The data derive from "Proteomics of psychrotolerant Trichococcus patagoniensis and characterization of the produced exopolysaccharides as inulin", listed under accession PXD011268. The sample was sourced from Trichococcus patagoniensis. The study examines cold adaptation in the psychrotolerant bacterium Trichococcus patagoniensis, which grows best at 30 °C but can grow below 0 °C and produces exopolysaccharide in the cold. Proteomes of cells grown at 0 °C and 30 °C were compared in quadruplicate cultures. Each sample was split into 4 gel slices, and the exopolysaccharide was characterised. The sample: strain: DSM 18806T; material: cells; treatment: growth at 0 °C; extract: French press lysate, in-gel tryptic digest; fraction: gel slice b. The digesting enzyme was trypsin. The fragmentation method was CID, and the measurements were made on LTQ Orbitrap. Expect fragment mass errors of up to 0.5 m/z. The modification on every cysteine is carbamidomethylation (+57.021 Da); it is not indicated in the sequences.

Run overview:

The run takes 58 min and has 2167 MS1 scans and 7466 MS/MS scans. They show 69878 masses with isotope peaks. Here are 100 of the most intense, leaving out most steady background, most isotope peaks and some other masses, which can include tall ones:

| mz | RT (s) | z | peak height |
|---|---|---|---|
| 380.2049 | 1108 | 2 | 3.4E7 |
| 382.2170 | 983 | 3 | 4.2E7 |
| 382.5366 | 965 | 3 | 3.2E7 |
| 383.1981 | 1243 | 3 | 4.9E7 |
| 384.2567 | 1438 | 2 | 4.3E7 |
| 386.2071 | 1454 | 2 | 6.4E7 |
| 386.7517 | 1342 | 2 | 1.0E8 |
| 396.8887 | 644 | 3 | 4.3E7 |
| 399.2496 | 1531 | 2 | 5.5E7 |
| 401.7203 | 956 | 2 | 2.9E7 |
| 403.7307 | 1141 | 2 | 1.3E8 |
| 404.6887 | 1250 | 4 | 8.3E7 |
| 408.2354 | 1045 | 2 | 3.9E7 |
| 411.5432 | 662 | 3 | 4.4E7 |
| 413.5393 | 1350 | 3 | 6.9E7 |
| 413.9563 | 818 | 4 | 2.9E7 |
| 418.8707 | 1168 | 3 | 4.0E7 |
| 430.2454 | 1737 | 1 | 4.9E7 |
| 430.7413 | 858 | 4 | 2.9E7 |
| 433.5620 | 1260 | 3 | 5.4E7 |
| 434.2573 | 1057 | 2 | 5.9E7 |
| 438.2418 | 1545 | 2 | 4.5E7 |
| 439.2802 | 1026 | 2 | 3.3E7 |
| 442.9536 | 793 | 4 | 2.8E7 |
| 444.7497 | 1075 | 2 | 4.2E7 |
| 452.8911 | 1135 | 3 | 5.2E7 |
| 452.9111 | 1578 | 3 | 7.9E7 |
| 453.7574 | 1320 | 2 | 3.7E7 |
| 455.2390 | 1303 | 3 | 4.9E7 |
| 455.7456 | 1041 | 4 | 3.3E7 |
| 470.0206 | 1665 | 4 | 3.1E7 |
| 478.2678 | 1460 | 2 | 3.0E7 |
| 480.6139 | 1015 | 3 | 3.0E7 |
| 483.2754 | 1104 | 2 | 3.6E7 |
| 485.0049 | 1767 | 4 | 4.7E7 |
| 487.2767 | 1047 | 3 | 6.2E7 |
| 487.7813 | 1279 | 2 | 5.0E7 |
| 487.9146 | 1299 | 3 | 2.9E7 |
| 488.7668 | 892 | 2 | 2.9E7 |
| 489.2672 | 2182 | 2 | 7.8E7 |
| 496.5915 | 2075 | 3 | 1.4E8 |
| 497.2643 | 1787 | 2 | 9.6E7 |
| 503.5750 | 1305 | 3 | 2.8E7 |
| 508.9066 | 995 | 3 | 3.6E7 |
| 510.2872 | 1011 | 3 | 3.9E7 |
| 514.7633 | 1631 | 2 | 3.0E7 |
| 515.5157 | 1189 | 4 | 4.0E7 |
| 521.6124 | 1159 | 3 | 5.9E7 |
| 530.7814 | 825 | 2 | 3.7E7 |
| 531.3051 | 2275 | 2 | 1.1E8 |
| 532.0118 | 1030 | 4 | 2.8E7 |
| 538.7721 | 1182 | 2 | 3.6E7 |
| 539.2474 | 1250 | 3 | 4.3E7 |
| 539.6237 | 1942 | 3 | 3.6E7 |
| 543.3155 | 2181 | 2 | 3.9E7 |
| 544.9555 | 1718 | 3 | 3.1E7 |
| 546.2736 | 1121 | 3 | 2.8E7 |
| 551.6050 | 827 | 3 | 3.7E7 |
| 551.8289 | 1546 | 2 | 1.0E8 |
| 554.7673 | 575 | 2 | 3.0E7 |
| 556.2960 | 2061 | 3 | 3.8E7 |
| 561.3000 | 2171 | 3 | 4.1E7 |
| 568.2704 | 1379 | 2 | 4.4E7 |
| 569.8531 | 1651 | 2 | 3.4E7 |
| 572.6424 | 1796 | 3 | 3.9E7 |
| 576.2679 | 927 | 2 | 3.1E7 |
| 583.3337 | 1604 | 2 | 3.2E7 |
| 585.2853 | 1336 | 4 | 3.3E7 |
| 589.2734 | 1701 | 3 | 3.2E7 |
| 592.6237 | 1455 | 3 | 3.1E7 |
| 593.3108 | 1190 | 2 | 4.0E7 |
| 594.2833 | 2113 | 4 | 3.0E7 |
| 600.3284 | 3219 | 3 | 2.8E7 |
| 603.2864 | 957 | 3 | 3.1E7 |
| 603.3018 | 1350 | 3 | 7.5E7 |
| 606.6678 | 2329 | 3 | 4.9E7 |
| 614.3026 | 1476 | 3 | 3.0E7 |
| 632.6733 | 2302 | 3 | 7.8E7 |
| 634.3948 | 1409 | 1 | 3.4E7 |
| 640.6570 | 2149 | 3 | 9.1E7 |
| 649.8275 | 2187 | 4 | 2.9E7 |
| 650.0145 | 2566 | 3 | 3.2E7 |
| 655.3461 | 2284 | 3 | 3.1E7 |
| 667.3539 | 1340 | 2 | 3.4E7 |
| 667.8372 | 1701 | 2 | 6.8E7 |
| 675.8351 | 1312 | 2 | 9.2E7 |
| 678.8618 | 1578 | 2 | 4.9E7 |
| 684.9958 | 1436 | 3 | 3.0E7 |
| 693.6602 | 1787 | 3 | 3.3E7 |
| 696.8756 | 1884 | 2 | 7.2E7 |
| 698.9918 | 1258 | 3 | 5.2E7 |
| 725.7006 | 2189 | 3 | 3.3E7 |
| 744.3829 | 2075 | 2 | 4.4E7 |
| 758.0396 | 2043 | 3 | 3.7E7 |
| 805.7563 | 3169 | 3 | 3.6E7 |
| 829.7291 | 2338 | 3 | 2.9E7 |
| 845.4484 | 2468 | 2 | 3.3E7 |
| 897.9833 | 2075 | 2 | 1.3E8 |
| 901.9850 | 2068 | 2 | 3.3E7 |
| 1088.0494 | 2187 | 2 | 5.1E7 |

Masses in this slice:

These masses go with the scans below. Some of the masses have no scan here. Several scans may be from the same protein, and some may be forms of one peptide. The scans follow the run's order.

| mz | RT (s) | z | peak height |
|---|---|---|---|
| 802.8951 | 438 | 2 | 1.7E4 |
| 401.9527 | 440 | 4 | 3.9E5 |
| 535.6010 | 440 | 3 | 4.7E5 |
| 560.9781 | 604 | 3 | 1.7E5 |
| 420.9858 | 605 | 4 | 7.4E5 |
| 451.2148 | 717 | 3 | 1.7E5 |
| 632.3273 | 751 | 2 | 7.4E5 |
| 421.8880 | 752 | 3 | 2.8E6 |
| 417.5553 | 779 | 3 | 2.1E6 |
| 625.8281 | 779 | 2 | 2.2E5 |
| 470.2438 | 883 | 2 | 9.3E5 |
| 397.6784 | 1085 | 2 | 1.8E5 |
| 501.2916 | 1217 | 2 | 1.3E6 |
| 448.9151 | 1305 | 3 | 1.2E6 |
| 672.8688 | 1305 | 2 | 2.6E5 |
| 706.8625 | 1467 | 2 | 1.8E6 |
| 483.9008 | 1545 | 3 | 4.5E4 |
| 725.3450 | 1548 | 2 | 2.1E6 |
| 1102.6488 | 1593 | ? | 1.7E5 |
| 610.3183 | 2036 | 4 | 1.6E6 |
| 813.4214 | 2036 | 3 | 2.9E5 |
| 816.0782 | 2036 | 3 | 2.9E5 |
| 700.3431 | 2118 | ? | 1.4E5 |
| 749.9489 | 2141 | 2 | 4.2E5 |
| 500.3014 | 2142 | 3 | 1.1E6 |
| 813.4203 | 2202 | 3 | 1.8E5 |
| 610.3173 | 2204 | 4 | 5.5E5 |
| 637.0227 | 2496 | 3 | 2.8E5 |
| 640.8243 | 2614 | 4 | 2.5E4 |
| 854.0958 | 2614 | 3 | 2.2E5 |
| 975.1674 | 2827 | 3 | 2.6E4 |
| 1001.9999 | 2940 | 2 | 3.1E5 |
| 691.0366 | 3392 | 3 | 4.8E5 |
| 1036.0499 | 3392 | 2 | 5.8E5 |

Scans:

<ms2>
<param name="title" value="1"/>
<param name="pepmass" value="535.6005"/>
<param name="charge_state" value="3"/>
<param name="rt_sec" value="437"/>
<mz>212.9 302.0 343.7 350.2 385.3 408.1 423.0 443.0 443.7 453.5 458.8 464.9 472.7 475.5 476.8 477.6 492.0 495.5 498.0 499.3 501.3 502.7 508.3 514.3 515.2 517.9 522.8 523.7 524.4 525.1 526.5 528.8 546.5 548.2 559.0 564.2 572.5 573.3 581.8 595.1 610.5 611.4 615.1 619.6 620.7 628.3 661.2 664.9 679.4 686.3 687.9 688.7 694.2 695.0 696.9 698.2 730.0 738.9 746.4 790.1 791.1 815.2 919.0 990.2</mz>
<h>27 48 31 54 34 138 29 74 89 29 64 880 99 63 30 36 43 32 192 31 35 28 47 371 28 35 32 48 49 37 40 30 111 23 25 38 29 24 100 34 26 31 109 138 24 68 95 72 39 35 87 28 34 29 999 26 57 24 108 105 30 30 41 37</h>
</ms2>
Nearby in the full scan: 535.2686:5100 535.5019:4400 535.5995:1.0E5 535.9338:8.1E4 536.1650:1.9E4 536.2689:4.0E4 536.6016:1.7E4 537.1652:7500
Matched peaks:
212.9	b(2)
350.2	b(3)
408.1	b(7)++
464.9	y(13)+++
472.7	b(8)++
498.0	y(14)+++
514.3	y(6)
515.2	y(6) M+1
546.5	b(9)++
564.2	y(11)++
581.8	b(10)++
615.1	b(5)
619.6	y(12)-H2O++ or y(12)-NH3++
628.3	y(12)++
661.2	y(7)
686.3	b(6)
687.9	y(13)-H2O++
696.9	y(13)++
746.4	y(14)++
790.1	y(8)
791.1	y(8) M+1
815.2	b(7)
Proposed sequence: IVHQHAEEM(ox)APAGAK
Assignment confidence: 99%
Source protein: Amidohydrolase (C8U37_10158, A0A2T5IQY2)

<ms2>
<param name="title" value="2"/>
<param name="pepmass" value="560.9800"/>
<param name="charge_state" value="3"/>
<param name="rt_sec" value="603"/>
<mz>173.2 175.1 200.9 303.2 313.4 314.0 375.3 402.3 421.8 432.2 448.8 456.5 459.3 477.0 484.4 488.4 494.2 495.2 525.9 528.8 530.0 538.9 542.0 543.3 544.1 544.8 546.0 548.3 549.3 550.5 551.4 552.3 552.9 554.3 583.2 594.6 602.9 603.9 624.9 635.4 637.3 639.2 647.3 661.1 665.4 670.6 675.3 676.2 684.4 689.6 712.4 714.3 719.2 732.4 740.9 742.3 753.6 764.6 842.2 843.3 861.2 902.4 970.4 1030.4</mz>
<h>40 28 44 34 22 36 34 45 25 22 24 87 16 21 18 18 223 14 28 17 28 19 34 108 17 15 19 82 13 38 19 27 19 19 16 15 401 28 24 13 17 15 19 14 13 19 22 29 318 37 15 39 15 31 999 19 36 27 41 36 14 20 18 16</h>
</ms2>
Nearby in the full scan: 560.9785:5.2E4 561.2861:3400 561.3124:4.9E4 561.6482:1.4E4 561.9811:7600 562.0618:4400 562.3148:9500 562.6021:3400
Matched peaks:
175.1	y(1)
200.9	b(2)
303.2	y(2)
314.0	b(3)
421.8	y(7)++
432.2	y(3)
456.5	y(11)+++
477.0	b(4)
494.2	y(12)+++
543.3	y(4)-NH3
544.1	y(4)-NH3 M+1
602.9	y(10)++
684.4	y(11)++
740.9	y(12)++
842.2	y(7)
Proposed sequence: TVIYPHKPANQEKR
Assignment confidence: 99%
Source protein: S1 motif domain-containing protein (C8U37_10567, A0A2T5IMY0)

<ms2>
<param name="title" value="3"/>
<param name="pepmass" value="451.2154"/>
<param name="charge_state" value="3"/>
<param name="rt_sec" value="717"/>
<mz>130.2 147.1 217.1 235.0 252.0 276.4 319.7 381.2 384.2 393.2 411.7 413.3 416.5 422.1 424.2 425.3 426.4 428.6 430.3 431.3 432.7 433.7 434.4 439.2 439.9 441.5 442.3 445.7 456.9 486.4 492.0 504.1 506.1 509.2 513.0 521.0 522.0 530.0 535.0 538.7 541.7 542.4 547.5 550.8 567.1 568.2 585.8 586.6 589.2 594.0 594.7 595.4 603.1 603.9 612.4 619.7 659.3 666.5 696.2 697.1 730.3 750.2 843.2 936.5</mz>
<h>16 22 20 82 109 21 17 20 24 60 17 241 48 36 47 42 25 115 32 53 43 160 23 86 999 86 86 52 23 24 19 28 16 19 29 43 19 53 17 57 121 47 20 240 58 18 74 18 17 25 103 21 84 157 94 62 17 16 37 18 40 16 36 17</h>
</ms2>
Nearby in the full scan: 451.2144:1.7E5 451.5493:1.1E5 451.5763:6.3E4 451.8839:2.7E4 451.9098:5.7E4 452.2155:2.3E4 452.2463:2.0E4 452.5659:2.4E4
Matched peaks:
147.1	y(1)
235.0	b(2)-NH3
252.0	b(2)
381.2	b(3)
393.2	b(6)++
413.3	y(9)+++ or y(6)-H2O++
439.2	y(3)
486.4	y(7)++
538.7	b(8)++
541.7	y(8)-H2O++
550.8	y(8)++
567.1	y(4)
568.2	y(4) M+1
594.7	b(9)-NH3++ or b(9)-H2O++
603.1	b(9)++
696.2	y(5)
697.1	y(5) M+1
843.2	y(6)
Proposed sequence: NHEKFEQYEK
Assignment confidence: 99%
Source protein: Polyphosphate:AMP phosphotransferase (C8U37_108108, A0A2T5IL71)

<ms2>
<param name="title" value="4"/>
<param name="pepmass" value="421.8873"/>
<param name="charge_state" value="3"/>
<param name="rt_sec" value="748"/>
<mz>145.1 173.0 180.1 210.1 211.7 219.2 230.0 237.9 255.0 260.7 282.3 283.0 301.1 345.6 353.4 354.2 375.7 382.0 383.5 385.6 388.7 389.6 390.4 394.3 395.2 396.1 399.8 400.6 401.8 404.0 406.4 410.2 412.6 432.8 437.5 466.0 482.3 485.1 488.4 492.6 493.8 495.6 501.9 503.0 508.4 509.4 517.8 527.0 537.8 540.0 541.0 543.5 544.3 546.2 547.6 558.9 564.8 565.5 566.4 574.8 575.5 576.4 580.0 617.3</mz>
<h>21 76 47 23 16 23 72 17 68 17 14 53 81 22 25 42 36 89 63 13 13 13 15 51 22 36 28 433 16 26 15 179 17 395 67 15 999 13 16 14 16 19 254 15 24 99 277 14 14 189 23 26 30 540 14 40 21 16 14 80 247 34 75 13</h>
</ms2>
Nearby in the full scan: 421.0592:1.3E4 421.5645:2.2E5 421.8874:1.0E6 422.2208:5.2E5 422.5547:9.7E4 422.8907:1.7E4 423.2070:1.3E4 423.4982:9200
Matched peaks:
145.1	a(2)
173.0	b(2)
230.0	b(3)
301.1	b(4)
375.7	y(6)++
432.8	y(7)++
482.3	y(8)++
509.4	y(9)-NH3++ or b(10)++
517.8	y(9)++
546.2	y(10)++
574.8	y(11)++
Proposed sequence: DGGAVNYRGQVK
Assignment confidence: 99%
Source protein: Iron-regulated ABC transporter membrane component SufB (C8U37_11210, A0A2T5IIW4)

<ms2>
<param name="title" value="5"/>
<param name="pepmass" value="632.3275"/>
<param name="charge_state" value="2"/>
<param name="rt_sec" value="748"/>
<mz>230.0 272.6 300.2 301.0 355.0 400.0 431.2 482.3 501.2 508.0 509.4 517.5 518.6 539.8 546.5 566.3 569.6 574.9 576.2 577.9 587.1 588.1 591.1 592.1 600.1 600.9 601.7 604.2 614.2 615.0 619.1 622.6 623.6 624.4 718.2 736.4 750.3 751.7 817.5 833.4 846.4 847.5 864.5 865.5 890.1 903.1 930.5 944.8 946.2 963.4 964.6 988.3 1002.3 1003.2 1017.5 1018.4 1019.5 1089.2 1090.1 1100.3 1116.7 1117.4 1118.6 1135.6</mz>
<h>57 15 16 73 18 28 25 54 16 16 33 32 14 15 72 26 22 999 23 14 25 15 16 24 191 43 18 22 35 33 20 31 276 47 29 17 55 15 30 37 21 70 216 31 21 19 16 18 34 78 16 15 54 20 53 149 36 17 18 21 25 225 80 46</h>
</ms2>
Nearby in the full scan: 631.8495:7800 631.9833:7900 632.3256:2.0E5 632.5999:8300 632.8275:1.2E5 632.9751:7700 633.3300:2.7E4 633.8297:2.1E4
Same neutral mass as scan 4, at another charge and at about the same time. Shared peaks include scan 4's b(3), b(4), y(8)++ and y(11)++.
Matched peaks:
230.0	b(3)
301.0	b(4)
400.0	b(5)
431.2	y(4)
482.3	y(8)++
574.9	y(11)++
623.6	prec-H2O++
750.3	y(6)
833.4	b(8)
846.4	y(7)-H2O
864.5	y(7)
865.5	y(7) M+1
963.4	y(8)
964.6	y(8) M+1
1017.5	y(9)-NH3
1018.4	b(10)
1019.5	b(10) M+1
1100.3	b(11)-NH3
1117.4	b(11)
1118.6	b(11) M+1
Proposed sequence: DGGAVNYRGQVK
Assignment confidence: 99%
Source protein: Iron-regulated ABC transporter membrane component SufB (C8U37_11210, A0A2T5IIW4)

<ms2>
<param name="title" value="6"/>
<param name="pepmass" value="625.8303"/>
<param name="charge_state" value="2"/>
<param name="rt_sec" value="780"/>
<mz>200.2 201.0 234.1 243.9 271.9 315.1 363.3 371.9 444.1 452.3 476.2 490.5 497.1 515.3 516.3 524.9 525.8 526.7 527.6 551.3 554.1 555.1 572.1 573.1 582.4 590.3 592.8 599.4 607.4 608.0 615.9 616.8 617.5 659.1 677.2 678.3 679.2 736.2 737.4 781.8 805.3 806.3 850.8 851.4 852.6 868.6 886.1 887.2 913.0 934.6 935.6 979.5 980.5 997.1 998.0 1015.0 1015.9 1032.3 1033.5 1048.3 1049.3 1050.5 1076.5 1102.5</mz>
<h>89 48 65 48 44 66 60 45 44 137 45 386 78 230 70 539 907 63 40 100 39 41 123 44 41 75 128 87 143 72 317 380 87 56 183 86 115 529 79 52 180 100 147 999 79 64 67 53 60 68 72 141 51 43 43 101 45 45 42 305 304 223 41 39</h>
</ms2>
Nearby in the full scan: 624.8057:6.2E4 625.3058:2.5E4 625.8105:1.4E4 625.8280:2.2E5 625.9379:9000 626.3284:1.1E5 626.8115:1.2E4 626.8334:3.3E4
Matched peaks:
452.3	y(3)
490.5	y(9)++
515.3	b(5)
516.3	b(5) M+1
525.8	y(10)++
551.3	y(4)
582.4	y(11)++
616.8	prec-H2O++
679.2	y(6)
736.2	y(7)
737.4	y(7) M+1
851.4	y(8)
852.6	y(8) M+1
979.5	y(9)
980.5	y(9) M+1
1050.5	y(10)
1076.5	b(11)
Proposed sequence: SIAKDGGAVNYR
Assignment confidence: 99%
Source protein: Iron-regulated ABC transporter membrane component SufB (C8U37_11210, A0A2T5IIW4)

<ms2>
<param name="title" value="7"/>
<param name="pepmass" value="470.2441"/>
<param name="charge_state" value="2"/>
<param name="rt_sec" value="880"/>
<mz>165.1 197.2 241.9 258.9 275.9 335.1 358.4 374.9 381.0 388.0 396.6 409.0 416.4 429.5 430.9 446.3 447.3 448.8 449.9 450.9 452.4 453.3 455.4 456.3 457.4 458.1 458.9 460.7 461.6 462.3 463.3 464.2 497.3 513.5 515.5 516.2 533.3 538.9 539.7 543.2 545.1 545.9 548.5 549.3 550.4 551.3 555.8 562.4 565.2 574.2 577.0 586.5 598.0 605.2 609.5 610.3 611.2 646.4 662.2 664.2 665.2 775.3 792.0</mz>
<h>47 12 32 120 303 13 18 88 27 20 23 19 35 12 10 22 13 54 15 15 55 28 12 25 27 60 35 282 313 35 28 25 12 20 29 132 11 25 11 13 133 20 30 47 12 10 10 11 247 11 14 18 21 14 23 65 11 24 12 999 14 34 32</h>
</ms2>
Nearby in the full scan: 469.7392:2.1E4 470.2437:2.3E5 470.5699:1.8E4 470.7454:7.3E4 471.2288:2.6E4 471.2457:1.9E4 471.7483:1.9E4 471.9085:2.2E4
Matched peaks:
258.9	b(2)-NH3
275.9	b(2)
374.9	b(3)
396.6	y(7)++
458.1	b(4)-H2O
565.2	y(5)
664.2	y(6)
665.2	y(6) M+1
Proposed sequence: FQVTETSK
Assignment confidence: 99%
Source protein: DNA-directed RNA polymerase subunit beta' (rpoC, A0A2T5IJC0)

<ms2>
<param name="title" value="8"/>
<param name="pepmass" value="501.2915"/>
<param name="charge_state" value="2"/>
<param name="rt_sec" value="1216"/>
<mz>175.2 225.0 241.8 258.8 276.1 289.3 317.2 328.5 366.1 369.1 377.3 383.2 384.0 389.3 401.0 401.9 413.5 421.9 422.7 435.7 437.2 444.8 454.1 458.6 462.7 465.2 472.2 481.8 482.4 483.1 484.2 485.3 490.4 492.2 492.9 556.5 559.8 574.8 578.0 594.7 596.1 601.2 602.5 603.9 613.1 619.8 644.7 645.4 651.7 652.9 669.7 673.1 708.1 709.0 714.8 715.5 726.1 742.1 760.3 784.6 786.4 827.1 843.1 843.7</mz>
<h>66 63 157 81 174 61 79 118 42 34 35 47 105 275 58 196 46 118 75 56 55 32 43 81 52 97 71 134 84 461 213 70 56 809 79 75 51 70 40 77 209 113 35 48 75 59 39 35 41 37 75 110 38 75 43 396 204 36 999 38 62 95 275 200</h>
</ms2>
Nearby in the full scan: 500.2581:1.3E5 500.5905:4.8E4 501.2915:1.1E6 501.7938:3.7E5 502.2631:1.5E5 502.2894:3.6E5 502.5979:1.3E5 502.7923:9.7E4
Matched peaks:
276.1	y(2)
384.0	b(5)-NH3
389.3	y(3)
401.0	b(5)
483.1	b(6)-NH3
492.2	prec-H2O++
596.1	b(7)-NH3
601.2	y(5)
715.5	y(6)
726.1	b(8)
786.4	y(7)
Proposed sequence: SAGANVILTR
Assignment confidence: 99%
Source protein: N-acetylmuramoyl-L-alanine amidase (C8U37_10944, A0A2T5IKC5)

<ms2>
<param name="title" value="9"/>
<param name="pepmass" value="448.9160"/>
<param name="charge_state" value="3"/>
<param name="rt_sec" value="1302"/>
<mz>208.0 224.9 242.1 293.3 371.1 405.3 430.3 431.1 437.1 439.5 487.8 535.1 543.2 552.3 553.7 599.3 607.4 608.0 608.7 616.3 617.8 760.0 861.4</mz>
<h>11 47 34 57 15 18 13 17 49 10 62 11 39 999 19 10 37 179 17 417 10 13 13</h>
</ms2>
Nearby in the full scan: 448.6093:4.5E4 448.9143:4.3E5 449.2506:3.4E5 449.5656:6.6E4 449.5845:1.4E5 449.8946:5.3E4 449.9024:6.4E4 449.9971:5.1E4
Matched peaks:
224.9	b(2)-NH3
242.1	b(2)
293.3	y(5)++
487.8	y(8)++
543.2	y(9)-H2O++
552.3	y(9)++
607.4	y(10)-H2O++
608.0	y(10)-NH3++
616.3	y(10)++
Proposed sequence: IQEIFEARNPK
Assignment confidence: 99%
Source protein: DNA-directed RNA polymerase subunit beta' (rpoC, A0A2T5IJC0)

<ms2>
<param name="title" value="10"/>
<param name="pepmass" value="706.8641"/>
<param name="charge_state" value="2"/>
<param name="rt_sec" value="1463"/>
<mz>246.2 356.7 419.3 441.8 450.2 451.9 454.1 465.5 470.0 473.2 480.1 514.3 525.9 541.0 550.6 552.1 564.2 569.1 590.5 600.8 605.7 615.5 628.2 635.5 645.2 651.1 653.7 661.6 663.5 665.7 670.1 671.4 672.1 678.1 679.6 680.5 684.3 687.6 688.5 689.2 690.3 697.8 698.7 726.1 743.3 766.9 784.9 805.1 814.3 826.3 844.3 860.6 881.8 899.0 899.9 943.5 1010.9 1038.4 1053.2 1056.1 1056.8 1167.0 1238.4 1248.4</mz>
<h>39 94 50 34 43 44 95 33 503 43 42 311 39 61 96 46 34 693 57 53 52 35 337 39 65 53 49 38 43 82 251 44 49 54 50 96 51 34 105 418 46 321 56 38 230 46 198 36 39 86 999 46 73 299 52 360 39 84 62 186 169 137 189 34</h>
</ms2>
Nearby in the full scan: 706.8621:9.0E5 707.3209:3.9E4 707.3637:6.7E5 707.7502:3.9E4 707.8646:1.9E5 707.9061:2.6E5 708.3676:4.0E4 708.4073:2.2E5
Matched peaks:
356.7	b(4)
470.0	b(5)
514.3	y(5)
541.0	a(6)
569.1	b(6)
628.2	y(6)
670.1	b(7)
697.8	prec-H2O++
726.1	y(7)-NH3
743.3	y(7)
826.3	y(8)-H2O
844.3	y(8)
899.0	b(9)
899.9	b(9) M+1
943.5	y(9)
1038.4	y(10)-H2O
1053.2	b(11)
1056.1	y(10)
1238.4	b(13)
Proposed sequence: DAGLLVTDNPGNAR
Assignment confidence: 99%
Source protein: Aspartokinase (C8U37_105124, A0A2T5IN30)

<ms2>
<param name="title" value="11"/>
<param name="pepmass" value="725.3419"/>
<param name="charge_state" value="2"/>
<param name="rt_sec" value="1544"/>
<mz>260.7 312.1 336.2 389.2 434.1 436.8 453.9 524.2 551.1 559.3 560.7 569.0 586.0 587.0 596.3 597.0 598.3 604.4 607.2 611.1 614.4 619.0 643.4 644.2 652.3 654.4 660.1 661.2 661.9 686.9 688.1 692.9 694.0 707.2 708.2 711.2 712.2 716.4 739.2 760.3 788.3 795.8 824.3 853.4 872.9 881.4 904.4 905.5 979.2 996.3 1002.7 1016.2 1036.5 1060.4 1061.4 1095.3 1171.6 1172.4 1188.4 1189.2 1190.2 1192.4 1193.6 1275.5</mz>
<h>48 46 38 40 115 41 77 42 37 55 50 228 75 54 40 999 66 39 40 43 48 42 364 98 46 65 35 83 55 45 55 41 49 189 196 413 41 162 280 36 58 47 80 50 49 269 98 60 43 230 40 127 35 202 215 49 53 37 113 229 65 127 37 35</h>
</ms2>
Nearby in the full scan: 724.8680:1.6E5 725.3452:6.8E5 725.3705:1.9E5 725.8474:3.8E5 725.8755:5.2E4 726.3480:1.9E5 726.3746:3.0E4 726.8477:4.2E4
Matched peaks:
434.1	y(3)
453.9	b(5)
551.1	b(6)-H2O
569.0	b(6)
597.0	y(4) or y(11)++
661.2	y(12)++
711.2	y(6)
712.2	y(6) M+1
716.4	prec-H2O++
739.2	b(8)
824.3	y(7)
853.4	b(10)
881.4	y(8)
979.2	y(9)-NH3
996.3	y(9)
1016.2	b(11)
1095.3	y(10)
1192.4	y(11)
1275.5	b(13)
Proposed sequence: AGEPVDGIGGYCVR
Assignment confidence: 99%
Source protein: Putative homoserine dehydrogenase-like protein (C8U37_11139, A0A2T5IJD7)

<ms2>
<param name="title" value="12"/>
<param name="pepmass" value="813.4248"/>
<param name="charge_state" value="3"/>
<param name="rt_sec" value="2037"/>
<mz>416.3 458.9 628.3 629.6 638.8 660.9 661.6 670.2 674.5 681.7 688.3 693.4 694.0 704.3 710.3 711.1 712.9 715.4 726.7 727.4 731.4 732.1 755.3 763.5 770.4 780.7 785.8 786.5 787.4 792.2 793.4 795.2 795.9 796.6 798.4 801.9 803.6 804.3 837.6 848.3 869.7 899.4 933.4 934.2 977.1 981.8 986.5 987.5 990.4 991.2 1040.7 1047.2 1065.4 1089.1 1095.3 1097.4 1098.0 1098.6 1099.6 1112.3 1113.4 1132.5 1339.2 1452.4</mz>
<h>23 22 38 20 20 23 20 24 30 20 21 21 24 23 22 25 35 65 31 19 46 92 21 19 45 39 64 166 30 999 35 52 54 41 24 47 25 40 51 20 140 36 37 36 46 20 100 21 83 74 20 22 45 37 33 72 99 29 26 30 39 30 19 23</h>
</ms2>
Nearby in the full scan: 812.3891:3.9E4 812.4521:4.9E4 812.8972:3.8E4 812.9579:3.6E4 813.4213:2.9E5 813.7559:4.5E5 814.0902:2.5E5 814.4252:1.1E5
Matched peaks:
416.3	y(3)
628.3	y(5)
715.4	y(6)
731.4	y(13)++
732.1	y(19)+++
770.4	b(13)++
786.5	y(7)
787.4	y(7) M+1
795.9	y(14)++
848.3	b(7)
869.7	y(15)++
933.4	y(16)++
986.5	y(9)
987.5	y(9) M+1
990.4	y(17)++
1098.0	y(19)++
1132.5	b(20)++
Proposed sequence: MIDVNKFESM(ox)QISLASPDKIR
Assignment confidence: 99%
Source protein: DNA-directed RNA polymerase subunit beta' (rpoC, A0A2T5IJC0)

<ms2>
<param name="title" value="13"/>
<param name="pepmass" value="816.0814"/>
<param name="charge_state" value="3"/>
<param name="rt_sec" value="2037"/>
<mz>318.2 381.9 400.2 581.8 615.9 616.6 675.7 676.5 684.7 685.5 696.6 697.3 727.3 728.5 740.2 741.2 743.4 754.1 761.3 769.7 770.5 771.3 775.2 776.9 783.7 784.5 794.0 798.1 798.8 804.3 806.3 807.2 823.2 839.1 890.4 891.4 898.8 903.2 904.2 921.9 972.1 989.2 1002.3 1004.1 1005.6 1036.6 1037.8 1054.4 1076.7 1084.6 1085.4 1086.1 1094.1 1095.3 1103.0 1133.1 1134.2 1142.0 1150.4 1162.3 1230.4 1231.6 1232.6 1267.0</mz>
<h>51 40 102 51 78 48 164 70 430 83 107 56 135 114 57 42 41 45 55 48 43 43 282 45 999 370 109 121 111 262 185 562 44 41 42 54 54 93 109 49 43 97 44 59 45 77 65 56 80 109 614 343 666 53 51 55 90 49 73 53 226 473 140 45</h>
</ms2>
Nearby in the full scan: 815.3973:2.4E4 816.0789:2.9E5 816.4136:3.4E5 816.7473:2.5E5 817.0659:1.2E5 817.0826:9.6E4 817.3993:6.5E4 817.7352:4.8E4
Matched peaks:
581.8	y(9)++
696.6	y(11)++
727.3	y(6)-H2O
804.3	y(13)++
972.1	b(16)++
989.2	y(16)++
1054.4	b(9)
1085.4	b(18)-H2O++ or b(18)-NH3++
1094.1	b(18)++
1103.0	y(18)++
Proposed sequence: QLLDRVDVDTECEQLKEDLK
Assignment confidence: 99%
Source protein: DNA-directed RNA polymerase subunit beta' (rpoC, A0A2T5IJC0)

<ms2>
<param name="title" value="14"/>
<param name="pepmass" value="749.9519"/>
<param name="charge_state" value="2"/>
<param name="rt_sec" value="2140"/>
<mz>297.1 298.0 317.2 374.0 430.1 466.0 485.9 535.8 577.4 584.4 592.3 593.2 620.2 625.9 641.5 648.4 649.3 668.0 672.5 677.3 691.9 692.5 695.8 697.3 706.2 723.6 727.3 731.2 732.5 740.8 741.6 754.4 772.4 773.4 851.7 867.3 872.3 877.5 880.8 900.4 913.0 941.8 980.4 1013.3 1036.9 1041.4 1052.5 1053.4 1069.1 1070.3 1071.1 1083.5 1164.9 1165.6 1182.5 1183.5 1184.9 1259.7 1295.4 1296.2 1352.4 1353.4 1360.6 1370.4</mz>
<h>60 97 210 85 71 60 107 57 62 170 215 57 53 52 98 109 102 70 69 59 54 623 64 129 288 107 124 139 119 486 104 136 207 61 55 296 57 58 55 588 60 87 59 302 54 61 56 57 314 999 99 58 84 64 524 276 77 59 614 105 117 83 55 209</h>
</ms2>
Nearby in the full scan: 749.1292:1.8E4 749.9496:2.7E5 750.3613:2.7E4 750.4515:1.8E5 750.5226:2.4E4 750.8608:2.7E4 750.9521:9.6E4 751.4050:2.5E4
Matched peaks:
298.0	b(3)-H2O
317.2	y(3)
430.1	y(4)
485.9	b(5)
535.8	y(10)++
592.3	y(11)++
692.5	y(13)++
727.3	b(7)
740.8	prec-H2O++
772.4	y(7)
773.4	y(7) M+1
900.4	y(8)
1013.3	y(9)
1053.4	y(10)-NH3
1069.1	b(10)
1070.3	y(10)
1182.5	b(11)
1295.4	b(12)
1352.4	b(13)
1353.4	b(13) M+1
Proposed sequence: DSLLGLKENVIIGK
Assignment confidence: 99%
Source protein: DNA-directed RNA polymerase subunit beta' (rpoC, A0A2T5IJC0)

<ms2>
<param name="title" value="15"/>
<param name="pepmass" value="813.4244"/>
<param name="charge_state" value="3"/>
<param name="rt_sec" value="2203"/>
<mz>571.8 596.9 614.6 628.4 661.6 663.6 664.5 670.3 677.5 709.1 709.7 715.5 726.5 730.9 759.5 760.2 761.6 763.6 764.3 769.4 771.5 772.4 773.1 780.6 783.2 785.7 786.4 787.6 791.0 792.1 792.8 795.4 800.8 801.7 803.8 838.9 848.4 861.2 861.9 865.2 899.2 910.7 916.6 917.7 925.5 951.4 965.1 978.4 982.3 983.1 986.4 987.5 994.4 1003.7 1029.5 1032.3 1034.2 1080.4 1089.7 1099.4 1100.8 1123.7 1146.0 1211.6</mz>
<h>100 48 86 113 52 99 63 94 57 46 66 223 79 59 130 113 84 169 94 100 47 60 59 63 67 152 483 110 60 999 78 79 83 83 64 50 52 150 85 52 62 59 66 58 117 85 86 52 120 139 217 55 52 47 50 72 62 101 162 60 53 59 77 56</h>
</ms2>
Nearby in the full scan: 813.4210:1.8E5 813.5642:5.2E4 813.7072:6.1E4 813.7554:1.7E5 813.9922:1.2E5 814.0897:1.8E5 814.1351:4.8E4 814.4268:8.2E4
The same precursor as scan 12, but 3 min later. A modification may sit on another residue here, which would move the fragments between the two sites. The peaks in common include scan 12's y(5), y(6), y(7) and y(9).
Matched peaks:
614.6	y(11)++
628.4	y(5)
670.3	b(11)++
715.5	y(6)
761.6	b(13)-H2O++
769.4	y(7)-NH3
786.4	y(7)
787.6	y(7) M+1
925.5	y(16)++
986.4	y(9)
987.5	y(9) M+1
1080.4	b(9)
1089.7	y(19)++
1211.6	b(10)
Proposed sequence: M(ox)IDVNKFESMQISLASPDKIR
Assignment confidence: 99%
Source protein: DNA-directed RNA polymerase subunit beta' (rpoC, A0A2T5IJC0)

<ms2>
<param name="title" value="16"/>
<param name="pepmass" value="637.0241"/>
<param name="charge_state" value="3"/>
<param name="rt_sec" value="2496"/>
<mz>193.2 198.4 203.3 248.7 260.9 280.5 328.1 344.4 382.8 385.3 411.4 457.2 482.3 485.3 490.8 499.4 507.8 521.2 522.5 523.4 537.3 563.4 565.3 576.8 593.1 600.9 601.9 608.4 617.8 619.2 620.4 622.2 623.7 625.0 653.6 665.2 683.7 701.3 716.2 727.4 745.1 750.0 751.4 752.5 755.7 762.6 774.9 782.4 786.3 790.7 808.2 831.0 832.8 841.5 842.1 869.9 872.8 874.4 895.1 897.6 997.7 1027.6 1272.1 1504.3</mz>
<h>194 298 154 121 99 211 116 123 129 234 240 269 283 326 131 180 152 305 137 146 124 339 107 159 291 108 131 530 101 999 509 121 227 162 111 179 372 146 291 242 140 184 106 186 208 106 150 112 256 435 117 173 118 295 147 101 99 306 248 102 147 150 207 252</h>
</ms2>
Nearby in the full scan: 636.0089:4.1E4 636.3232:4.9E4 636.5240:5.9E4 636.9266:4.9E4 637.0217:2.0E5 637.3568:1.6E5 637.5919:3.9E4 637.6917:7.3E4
Matched peaks: nothing assigned
Proposed sequence: no confident match

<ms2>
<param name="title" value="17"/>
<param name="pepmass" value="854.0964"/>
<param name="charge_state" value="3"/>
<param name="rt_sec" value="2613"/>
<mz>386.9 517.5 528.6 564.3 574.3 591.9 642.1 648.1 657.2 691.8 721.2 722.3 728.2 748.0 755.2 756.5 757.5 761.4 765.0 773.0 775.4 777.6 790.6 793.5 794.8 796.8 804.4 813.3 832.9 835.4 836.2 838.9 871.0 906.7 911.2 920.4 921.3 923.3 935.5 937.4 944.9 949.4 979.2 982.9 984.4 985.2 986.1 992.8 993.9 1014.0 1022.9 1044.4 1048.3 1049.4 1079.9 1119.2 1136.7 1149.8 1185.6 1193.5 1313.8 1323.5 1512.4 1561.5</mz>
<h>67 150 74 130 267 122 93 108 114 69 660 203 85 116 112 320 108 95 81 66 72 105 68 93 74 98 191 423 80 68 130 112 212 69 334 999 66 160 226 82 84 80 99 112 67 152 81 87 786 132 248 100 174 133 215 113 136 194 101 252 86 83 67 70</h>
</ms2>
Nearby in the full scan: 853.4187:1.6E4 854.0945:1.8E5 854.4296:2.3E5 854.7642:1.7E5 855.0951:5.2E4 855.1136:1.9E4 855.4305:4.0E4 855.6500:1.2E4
Matched peaks:
517.5	y(4)
528.6	b(9)++
564.3	b(10)++
574.3	y(5)
642.1	b(5)
657.2	b(12)++
721.2	y(6)
722.3	y(6) M+1
748.0	b(14)-H2O++
755.2	b(6)
756.5	b(14)++
804.4	b(15)-H2O++
813.3	b(15)++
871.0	b(16)++
920.4	b(17)++
935.5	y(8)
993.9	b(18)++
1022.9	b(19)++
1048.3	y(9)
1049.4	y(9) M+1
1079.9	b(20)++
1193.5	b(22)++
1313.8	b(12)
Proposed sequence: ELRNELTEAADAQAIDVFGDNLR
Assignment confidence: 99%
Source protein: S1 motif domain-containing protein (C8U37_10567, A0A2T5IMY0)

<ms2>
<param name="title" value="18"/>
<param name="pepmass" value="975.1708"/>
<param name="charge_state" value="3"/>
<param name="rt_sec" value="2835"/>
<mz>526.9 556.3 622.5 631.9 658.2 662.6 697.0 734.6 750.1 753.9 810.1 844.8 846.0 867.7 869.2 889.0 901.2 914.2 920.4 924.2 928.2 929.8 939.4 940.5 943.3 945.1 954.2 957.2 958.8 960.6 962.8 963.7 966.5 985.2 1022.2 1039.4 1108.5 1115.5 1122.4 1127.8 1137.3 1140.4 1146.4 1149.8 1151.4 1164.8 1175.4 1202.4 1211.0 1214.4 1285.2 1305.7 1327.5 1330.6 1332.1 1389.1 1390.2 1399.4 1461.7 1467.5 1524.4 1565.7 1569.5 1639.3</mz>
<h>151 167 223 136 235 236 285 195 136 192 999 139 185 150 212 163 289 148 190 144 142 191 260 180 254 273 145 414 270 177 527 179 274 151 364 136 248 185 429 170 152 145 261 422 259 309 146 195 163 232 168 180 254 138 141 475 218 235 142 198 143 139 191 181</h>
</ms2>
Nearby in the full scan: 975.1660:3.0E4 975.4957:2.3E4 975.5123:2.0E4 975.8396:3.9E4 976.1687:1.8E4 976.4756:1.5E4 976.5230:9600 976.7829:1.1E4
Matched peaks:
631.9	y(5)
697.0	b(7)
734.6	b(14)++
901.2	b(17)++
1022.2	y(17)++
1039.4	b(19)++
1122.4	y(9)
1146.4	b(21)++
1164.8	y(20)++
1211.0	b(22)++
1214.4	y(21)++
1332.1	b(24)++
1389.1	b(25)++
1399.4	y(11)
1467.5	b(14)
1524.4	b(15)
1569.5	y(13)
Proposed sequence: DGKPVVTPSQDMVLGNYYLTLEEINK
Assignment confidence: 99%
Source protein: DNA-directed RNA polymerase subunit beta' (rpoC, A0A2T5IJC0)

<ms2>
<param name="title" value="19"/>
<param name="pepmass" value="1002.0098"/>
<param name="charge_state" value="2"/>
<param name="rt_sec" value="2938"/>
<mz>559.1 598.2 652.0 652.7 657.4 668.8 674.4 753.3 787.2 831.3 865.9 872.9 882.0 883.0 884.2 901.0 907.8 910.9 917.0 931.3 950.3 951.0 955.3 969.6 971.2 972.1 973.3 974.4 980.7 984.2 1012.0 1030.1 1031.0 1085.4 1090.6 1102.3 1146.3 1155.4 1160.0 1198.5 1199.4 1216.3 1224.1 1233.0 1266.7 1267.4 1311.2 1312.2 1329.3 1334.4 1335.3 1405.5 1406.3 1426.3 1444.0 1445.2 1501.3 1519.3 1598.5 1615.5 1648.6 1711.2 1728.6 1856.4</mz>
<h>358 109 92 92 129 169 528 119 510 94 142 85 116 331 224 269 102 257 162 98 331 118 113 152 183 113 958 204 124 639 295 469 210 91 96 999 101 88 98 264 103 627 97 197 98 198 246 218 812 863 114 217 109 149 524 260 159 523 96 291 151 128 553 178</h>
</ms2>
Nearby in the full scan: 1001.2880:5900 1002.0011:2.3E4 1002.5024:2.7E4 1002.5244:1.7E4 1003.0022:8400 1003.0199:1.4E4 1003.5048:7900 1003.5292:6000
Matched peaks:
559.1	y(6)
598.2	b(6)
652.0	b(7)-NH3
753.3	b(8)-NH3
787.2	y(8)
917.0	y(17)++
973.3	y(9)
974.4	y(9) M+1
1102.3	y(10)
1216.3	b(11)
1329.3	b(12)
1334.4	y(12)
1335.3	y(12) M+1
1405.5	y(13)
1501.3	b(14)
1598.5	b(15)-NH3
1615.5	b(15)
1648.6	y(15)
1728.6	b(16)
Proposed sequence: AVALENATMEWIDGNLGAK
Assignment confidence: 99%
Source protein: Iron-regulated ABC transporter membrane component SufB (C8U37_11210, A0A2T5IIW4)

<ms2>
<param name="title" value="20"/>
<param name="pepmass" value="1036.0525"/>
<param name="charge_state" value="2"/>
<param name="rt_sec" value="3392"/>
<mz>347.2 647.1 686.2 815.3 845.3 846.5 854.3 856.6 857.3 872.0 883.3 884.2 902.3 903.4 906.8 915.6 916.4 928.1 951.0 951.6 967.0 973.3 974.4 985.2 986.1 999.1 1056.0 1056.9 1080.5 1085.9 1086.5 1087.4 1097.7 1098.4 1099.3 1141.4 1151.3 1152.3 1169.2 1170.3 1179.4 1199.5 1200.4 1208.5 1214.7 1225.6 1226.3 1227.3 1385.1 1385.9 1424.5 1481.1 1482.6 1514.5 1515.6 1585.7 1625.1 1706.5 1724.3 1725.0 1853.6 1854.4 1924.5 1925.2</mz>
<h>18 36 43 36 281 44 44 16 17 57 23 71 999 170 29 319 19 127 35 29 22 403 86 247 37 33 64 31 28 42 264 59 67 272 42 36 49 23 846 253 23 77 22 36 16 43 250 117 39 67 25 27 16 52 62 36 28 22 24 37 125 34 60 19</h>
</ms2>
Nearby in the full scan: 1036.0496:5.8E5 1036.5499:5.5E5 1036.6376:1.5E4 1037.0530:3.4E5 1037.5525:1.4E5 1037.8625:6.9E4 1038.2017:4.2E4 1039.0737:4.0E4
Matched peaks:
647.1	y(7)
686.2	b(7)
845.3	y(9)
854.3	b(8)-H2O
872.0	b(8)
884.2	y(10)-H2O
902.3	y(10)
903.4	y(10) M+1
915.6	y(18)++
951.0	y(19)++
973.3	y(11)
974.4	y(11) M+1
985.2	b(9)
986.1	b(9) M+1
1080.5	b(10)-H2O
1086.5	y(12)
1087.4	y(12) M+1
1098.4	b(10)
1099.3	b(10) M+1
1141.4	a(11)
1151.3	b(11)-H2O
1152.3	b(11)-H2O M+1
1169.2	b(11)
1170.3	b(11) M+1
1199.5	y(13)
1200.4	y(13) M+1
1208.5	b(12)-H2O
1226.3	b(12)
1227.3	b(12) M+1
1424.5	b(14)
1514.5	y(15)
1585.7	y(16)
1706.5	b(18)-H2O
1853.6	b(19)
1854.4	b(19) M+1
Proposed sequence: GLAPFAEWLLAGPTGGSVEAK
Assignment confidence: 99%
Source protein: S1 motif domain-containing protein (C8U37_10567, A0A2T5IMY0)

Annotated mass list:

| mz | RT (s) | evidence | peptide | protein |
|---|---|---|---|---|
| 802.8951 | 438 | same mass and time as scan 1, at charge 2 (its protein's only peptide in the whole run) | IVHQHAEEM(ox)APAGAK | Amidohydrolase (A0A2T5IQY2) (rests on one peptide) |
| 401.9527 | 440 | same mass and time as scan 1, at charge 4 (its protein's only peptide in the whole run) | IVHQHAEEM(ox)APAGAK | Amidohydrolase (A0A2T5IQY2) (rests on one peptide) |
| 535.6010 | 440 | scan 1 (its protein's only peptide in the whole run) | IVHQHAEEM(ox)APAGAK | Amidohydrolase (A0A2T5IQY2) (rests on one peptide) |
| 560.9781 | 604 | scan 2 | TVIYPHKPANQEKR | S1 motif domain-containing protein (A0A2T5IMY0) |
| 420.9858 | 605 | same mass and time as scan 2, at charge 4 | TVIYPHKPANQEKR | S1 motif domain-containing protein (A0A2T5IMY0) |
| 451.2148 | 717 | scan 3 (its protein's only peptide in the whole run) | NHEKFEQYEK | Polyphosphate:AMP phosphotransferase (A0A2T5IL71) (rests on one peptide) |
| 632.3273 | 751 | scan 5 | DGGAVNYRGQVK | Iron-regulated ABC transporter membrane component SufB (A0A2T5IIW4) |
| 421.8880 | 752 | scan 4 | DGGAVNYRGQVK | Iron-regulated ABC transporter membrane component SufB (A0A2T5IIW4) |
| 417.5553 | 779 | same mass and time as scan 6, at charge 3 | SIAKDGGAVNYR | Iron-regulated ABC transporter membrane component SufB (A0A2T5IIW4) |
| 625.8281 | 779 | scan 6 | SIAKDGGAVNYR | Iron-regulated ABC transporter membrane component SufB (A0A2T5IIW4) |
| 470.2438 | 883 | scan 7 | FQVTETSK | rpoC |
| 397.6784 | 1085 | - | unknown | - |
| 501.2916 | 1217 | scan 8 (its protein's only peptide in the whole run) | SAGANVILTR | N-acetylmuramoyl-L-alanine amidase (A0A2T5IKC5) (rests on one peptide) |
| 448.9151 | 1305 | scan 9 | IQEIFEARNPK | rpoC |
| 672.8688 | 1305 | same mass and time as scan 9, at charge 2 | IQEIFEARNPK | rpoC |
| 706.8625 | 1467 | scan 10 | DAGLLVTDNPGNAR | Aspartokinase (A0A2T5IN30) |
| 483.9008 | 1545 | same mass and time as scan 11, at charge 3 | AGEPVDGIGGYCVR | Putative homoserine dehydrogenase-like protein (A0A2T5IJD7) |
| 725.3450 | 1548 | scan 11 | AGEPVDGIGGYCVR | Putative homoserine dehydrogenase-like protein (A0A2T5IJD7) |
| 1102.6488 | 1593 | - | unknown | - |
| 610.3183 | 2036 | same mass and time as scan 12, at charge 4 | MIDVNKFESM(ox)QISLASPDKIR | rpoC |
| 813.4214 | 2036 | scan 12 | MIDVNKFESM(ox)QISLASPDKIR | rpoC |
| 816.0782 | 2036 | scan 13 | QLLDRVDVDTECEQLKEDLK | rpoC |
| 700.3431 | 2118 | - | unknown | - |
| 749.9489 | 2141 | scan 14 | DSLLGLKENVIIGK | rpoC |
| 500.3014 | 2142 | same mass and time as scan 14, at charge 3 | DSLLGLKENVIIGK | rpoC |
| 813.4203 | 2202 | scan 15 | M(ox)IDVNKFESMQISLASPDKIR | rpoC |
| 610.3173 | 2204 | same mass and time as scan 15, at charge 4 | M(ox)IDVNKFESMQISLASPDKIR | rpoC |
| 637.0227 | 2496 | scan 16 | unknown | - |
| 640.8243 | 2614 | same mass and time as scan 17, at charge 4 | ELRNELTEAADAQAIDVFGDNLR | S1 motif domain-containing protein (A0A2T5IMY0) |
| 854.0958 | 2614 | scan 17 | ELRNELTEAADAQAIDVFGDNLR | S1 motif domain-containing protein (A0A2T5IMY0) |
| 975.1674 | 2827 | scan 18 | DGKPVVTPSQDMVLGNYYLTLEEINK | rpoC |
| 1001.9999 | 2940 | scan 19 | AVALENATMEWIDGNLGAK | Iron-regulated ABC transporter membrane component SufB (A0A2T5IIW4) |
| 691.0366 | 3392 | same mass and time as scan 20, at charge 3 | GLAPFAEWLLAGPTGGSVEAK | S1 motif domain-containing protein (A0A2T5IMY0) |
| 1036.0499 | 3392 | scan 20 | GLAPFAEWLLAGPTGGSVEAK | S1 motif domain-containing protein (A0A2T5IMY0) |

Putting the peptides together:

- Scans 2, 17 and 20: 3 peptides of S1 motif domain-containing protein (C8U37_10567, A0A2T5IMY0). These scans cover residues 126-146, 290-312 and 351-364 of its 725 residues.
- Scans 4, 5, 6 and 19: 3 peptides of Iron-regulated ABC transporter membrane component SufB (C8U37_11210, A0A2T5IIW4). These scans cover residues 275-293 and 345-360 of its 464 residues.
- Scans 7, 9, 12, 13, 14, 15 and 18: 6 peptides of DNA-directed RNA polymerase subunit beta' (rpoC, A0A2T5IJC0). These scans cover residues 1-21, 177-196, 484-509, 631-638, 956-966 and 1157-1170 of its 1214 residues.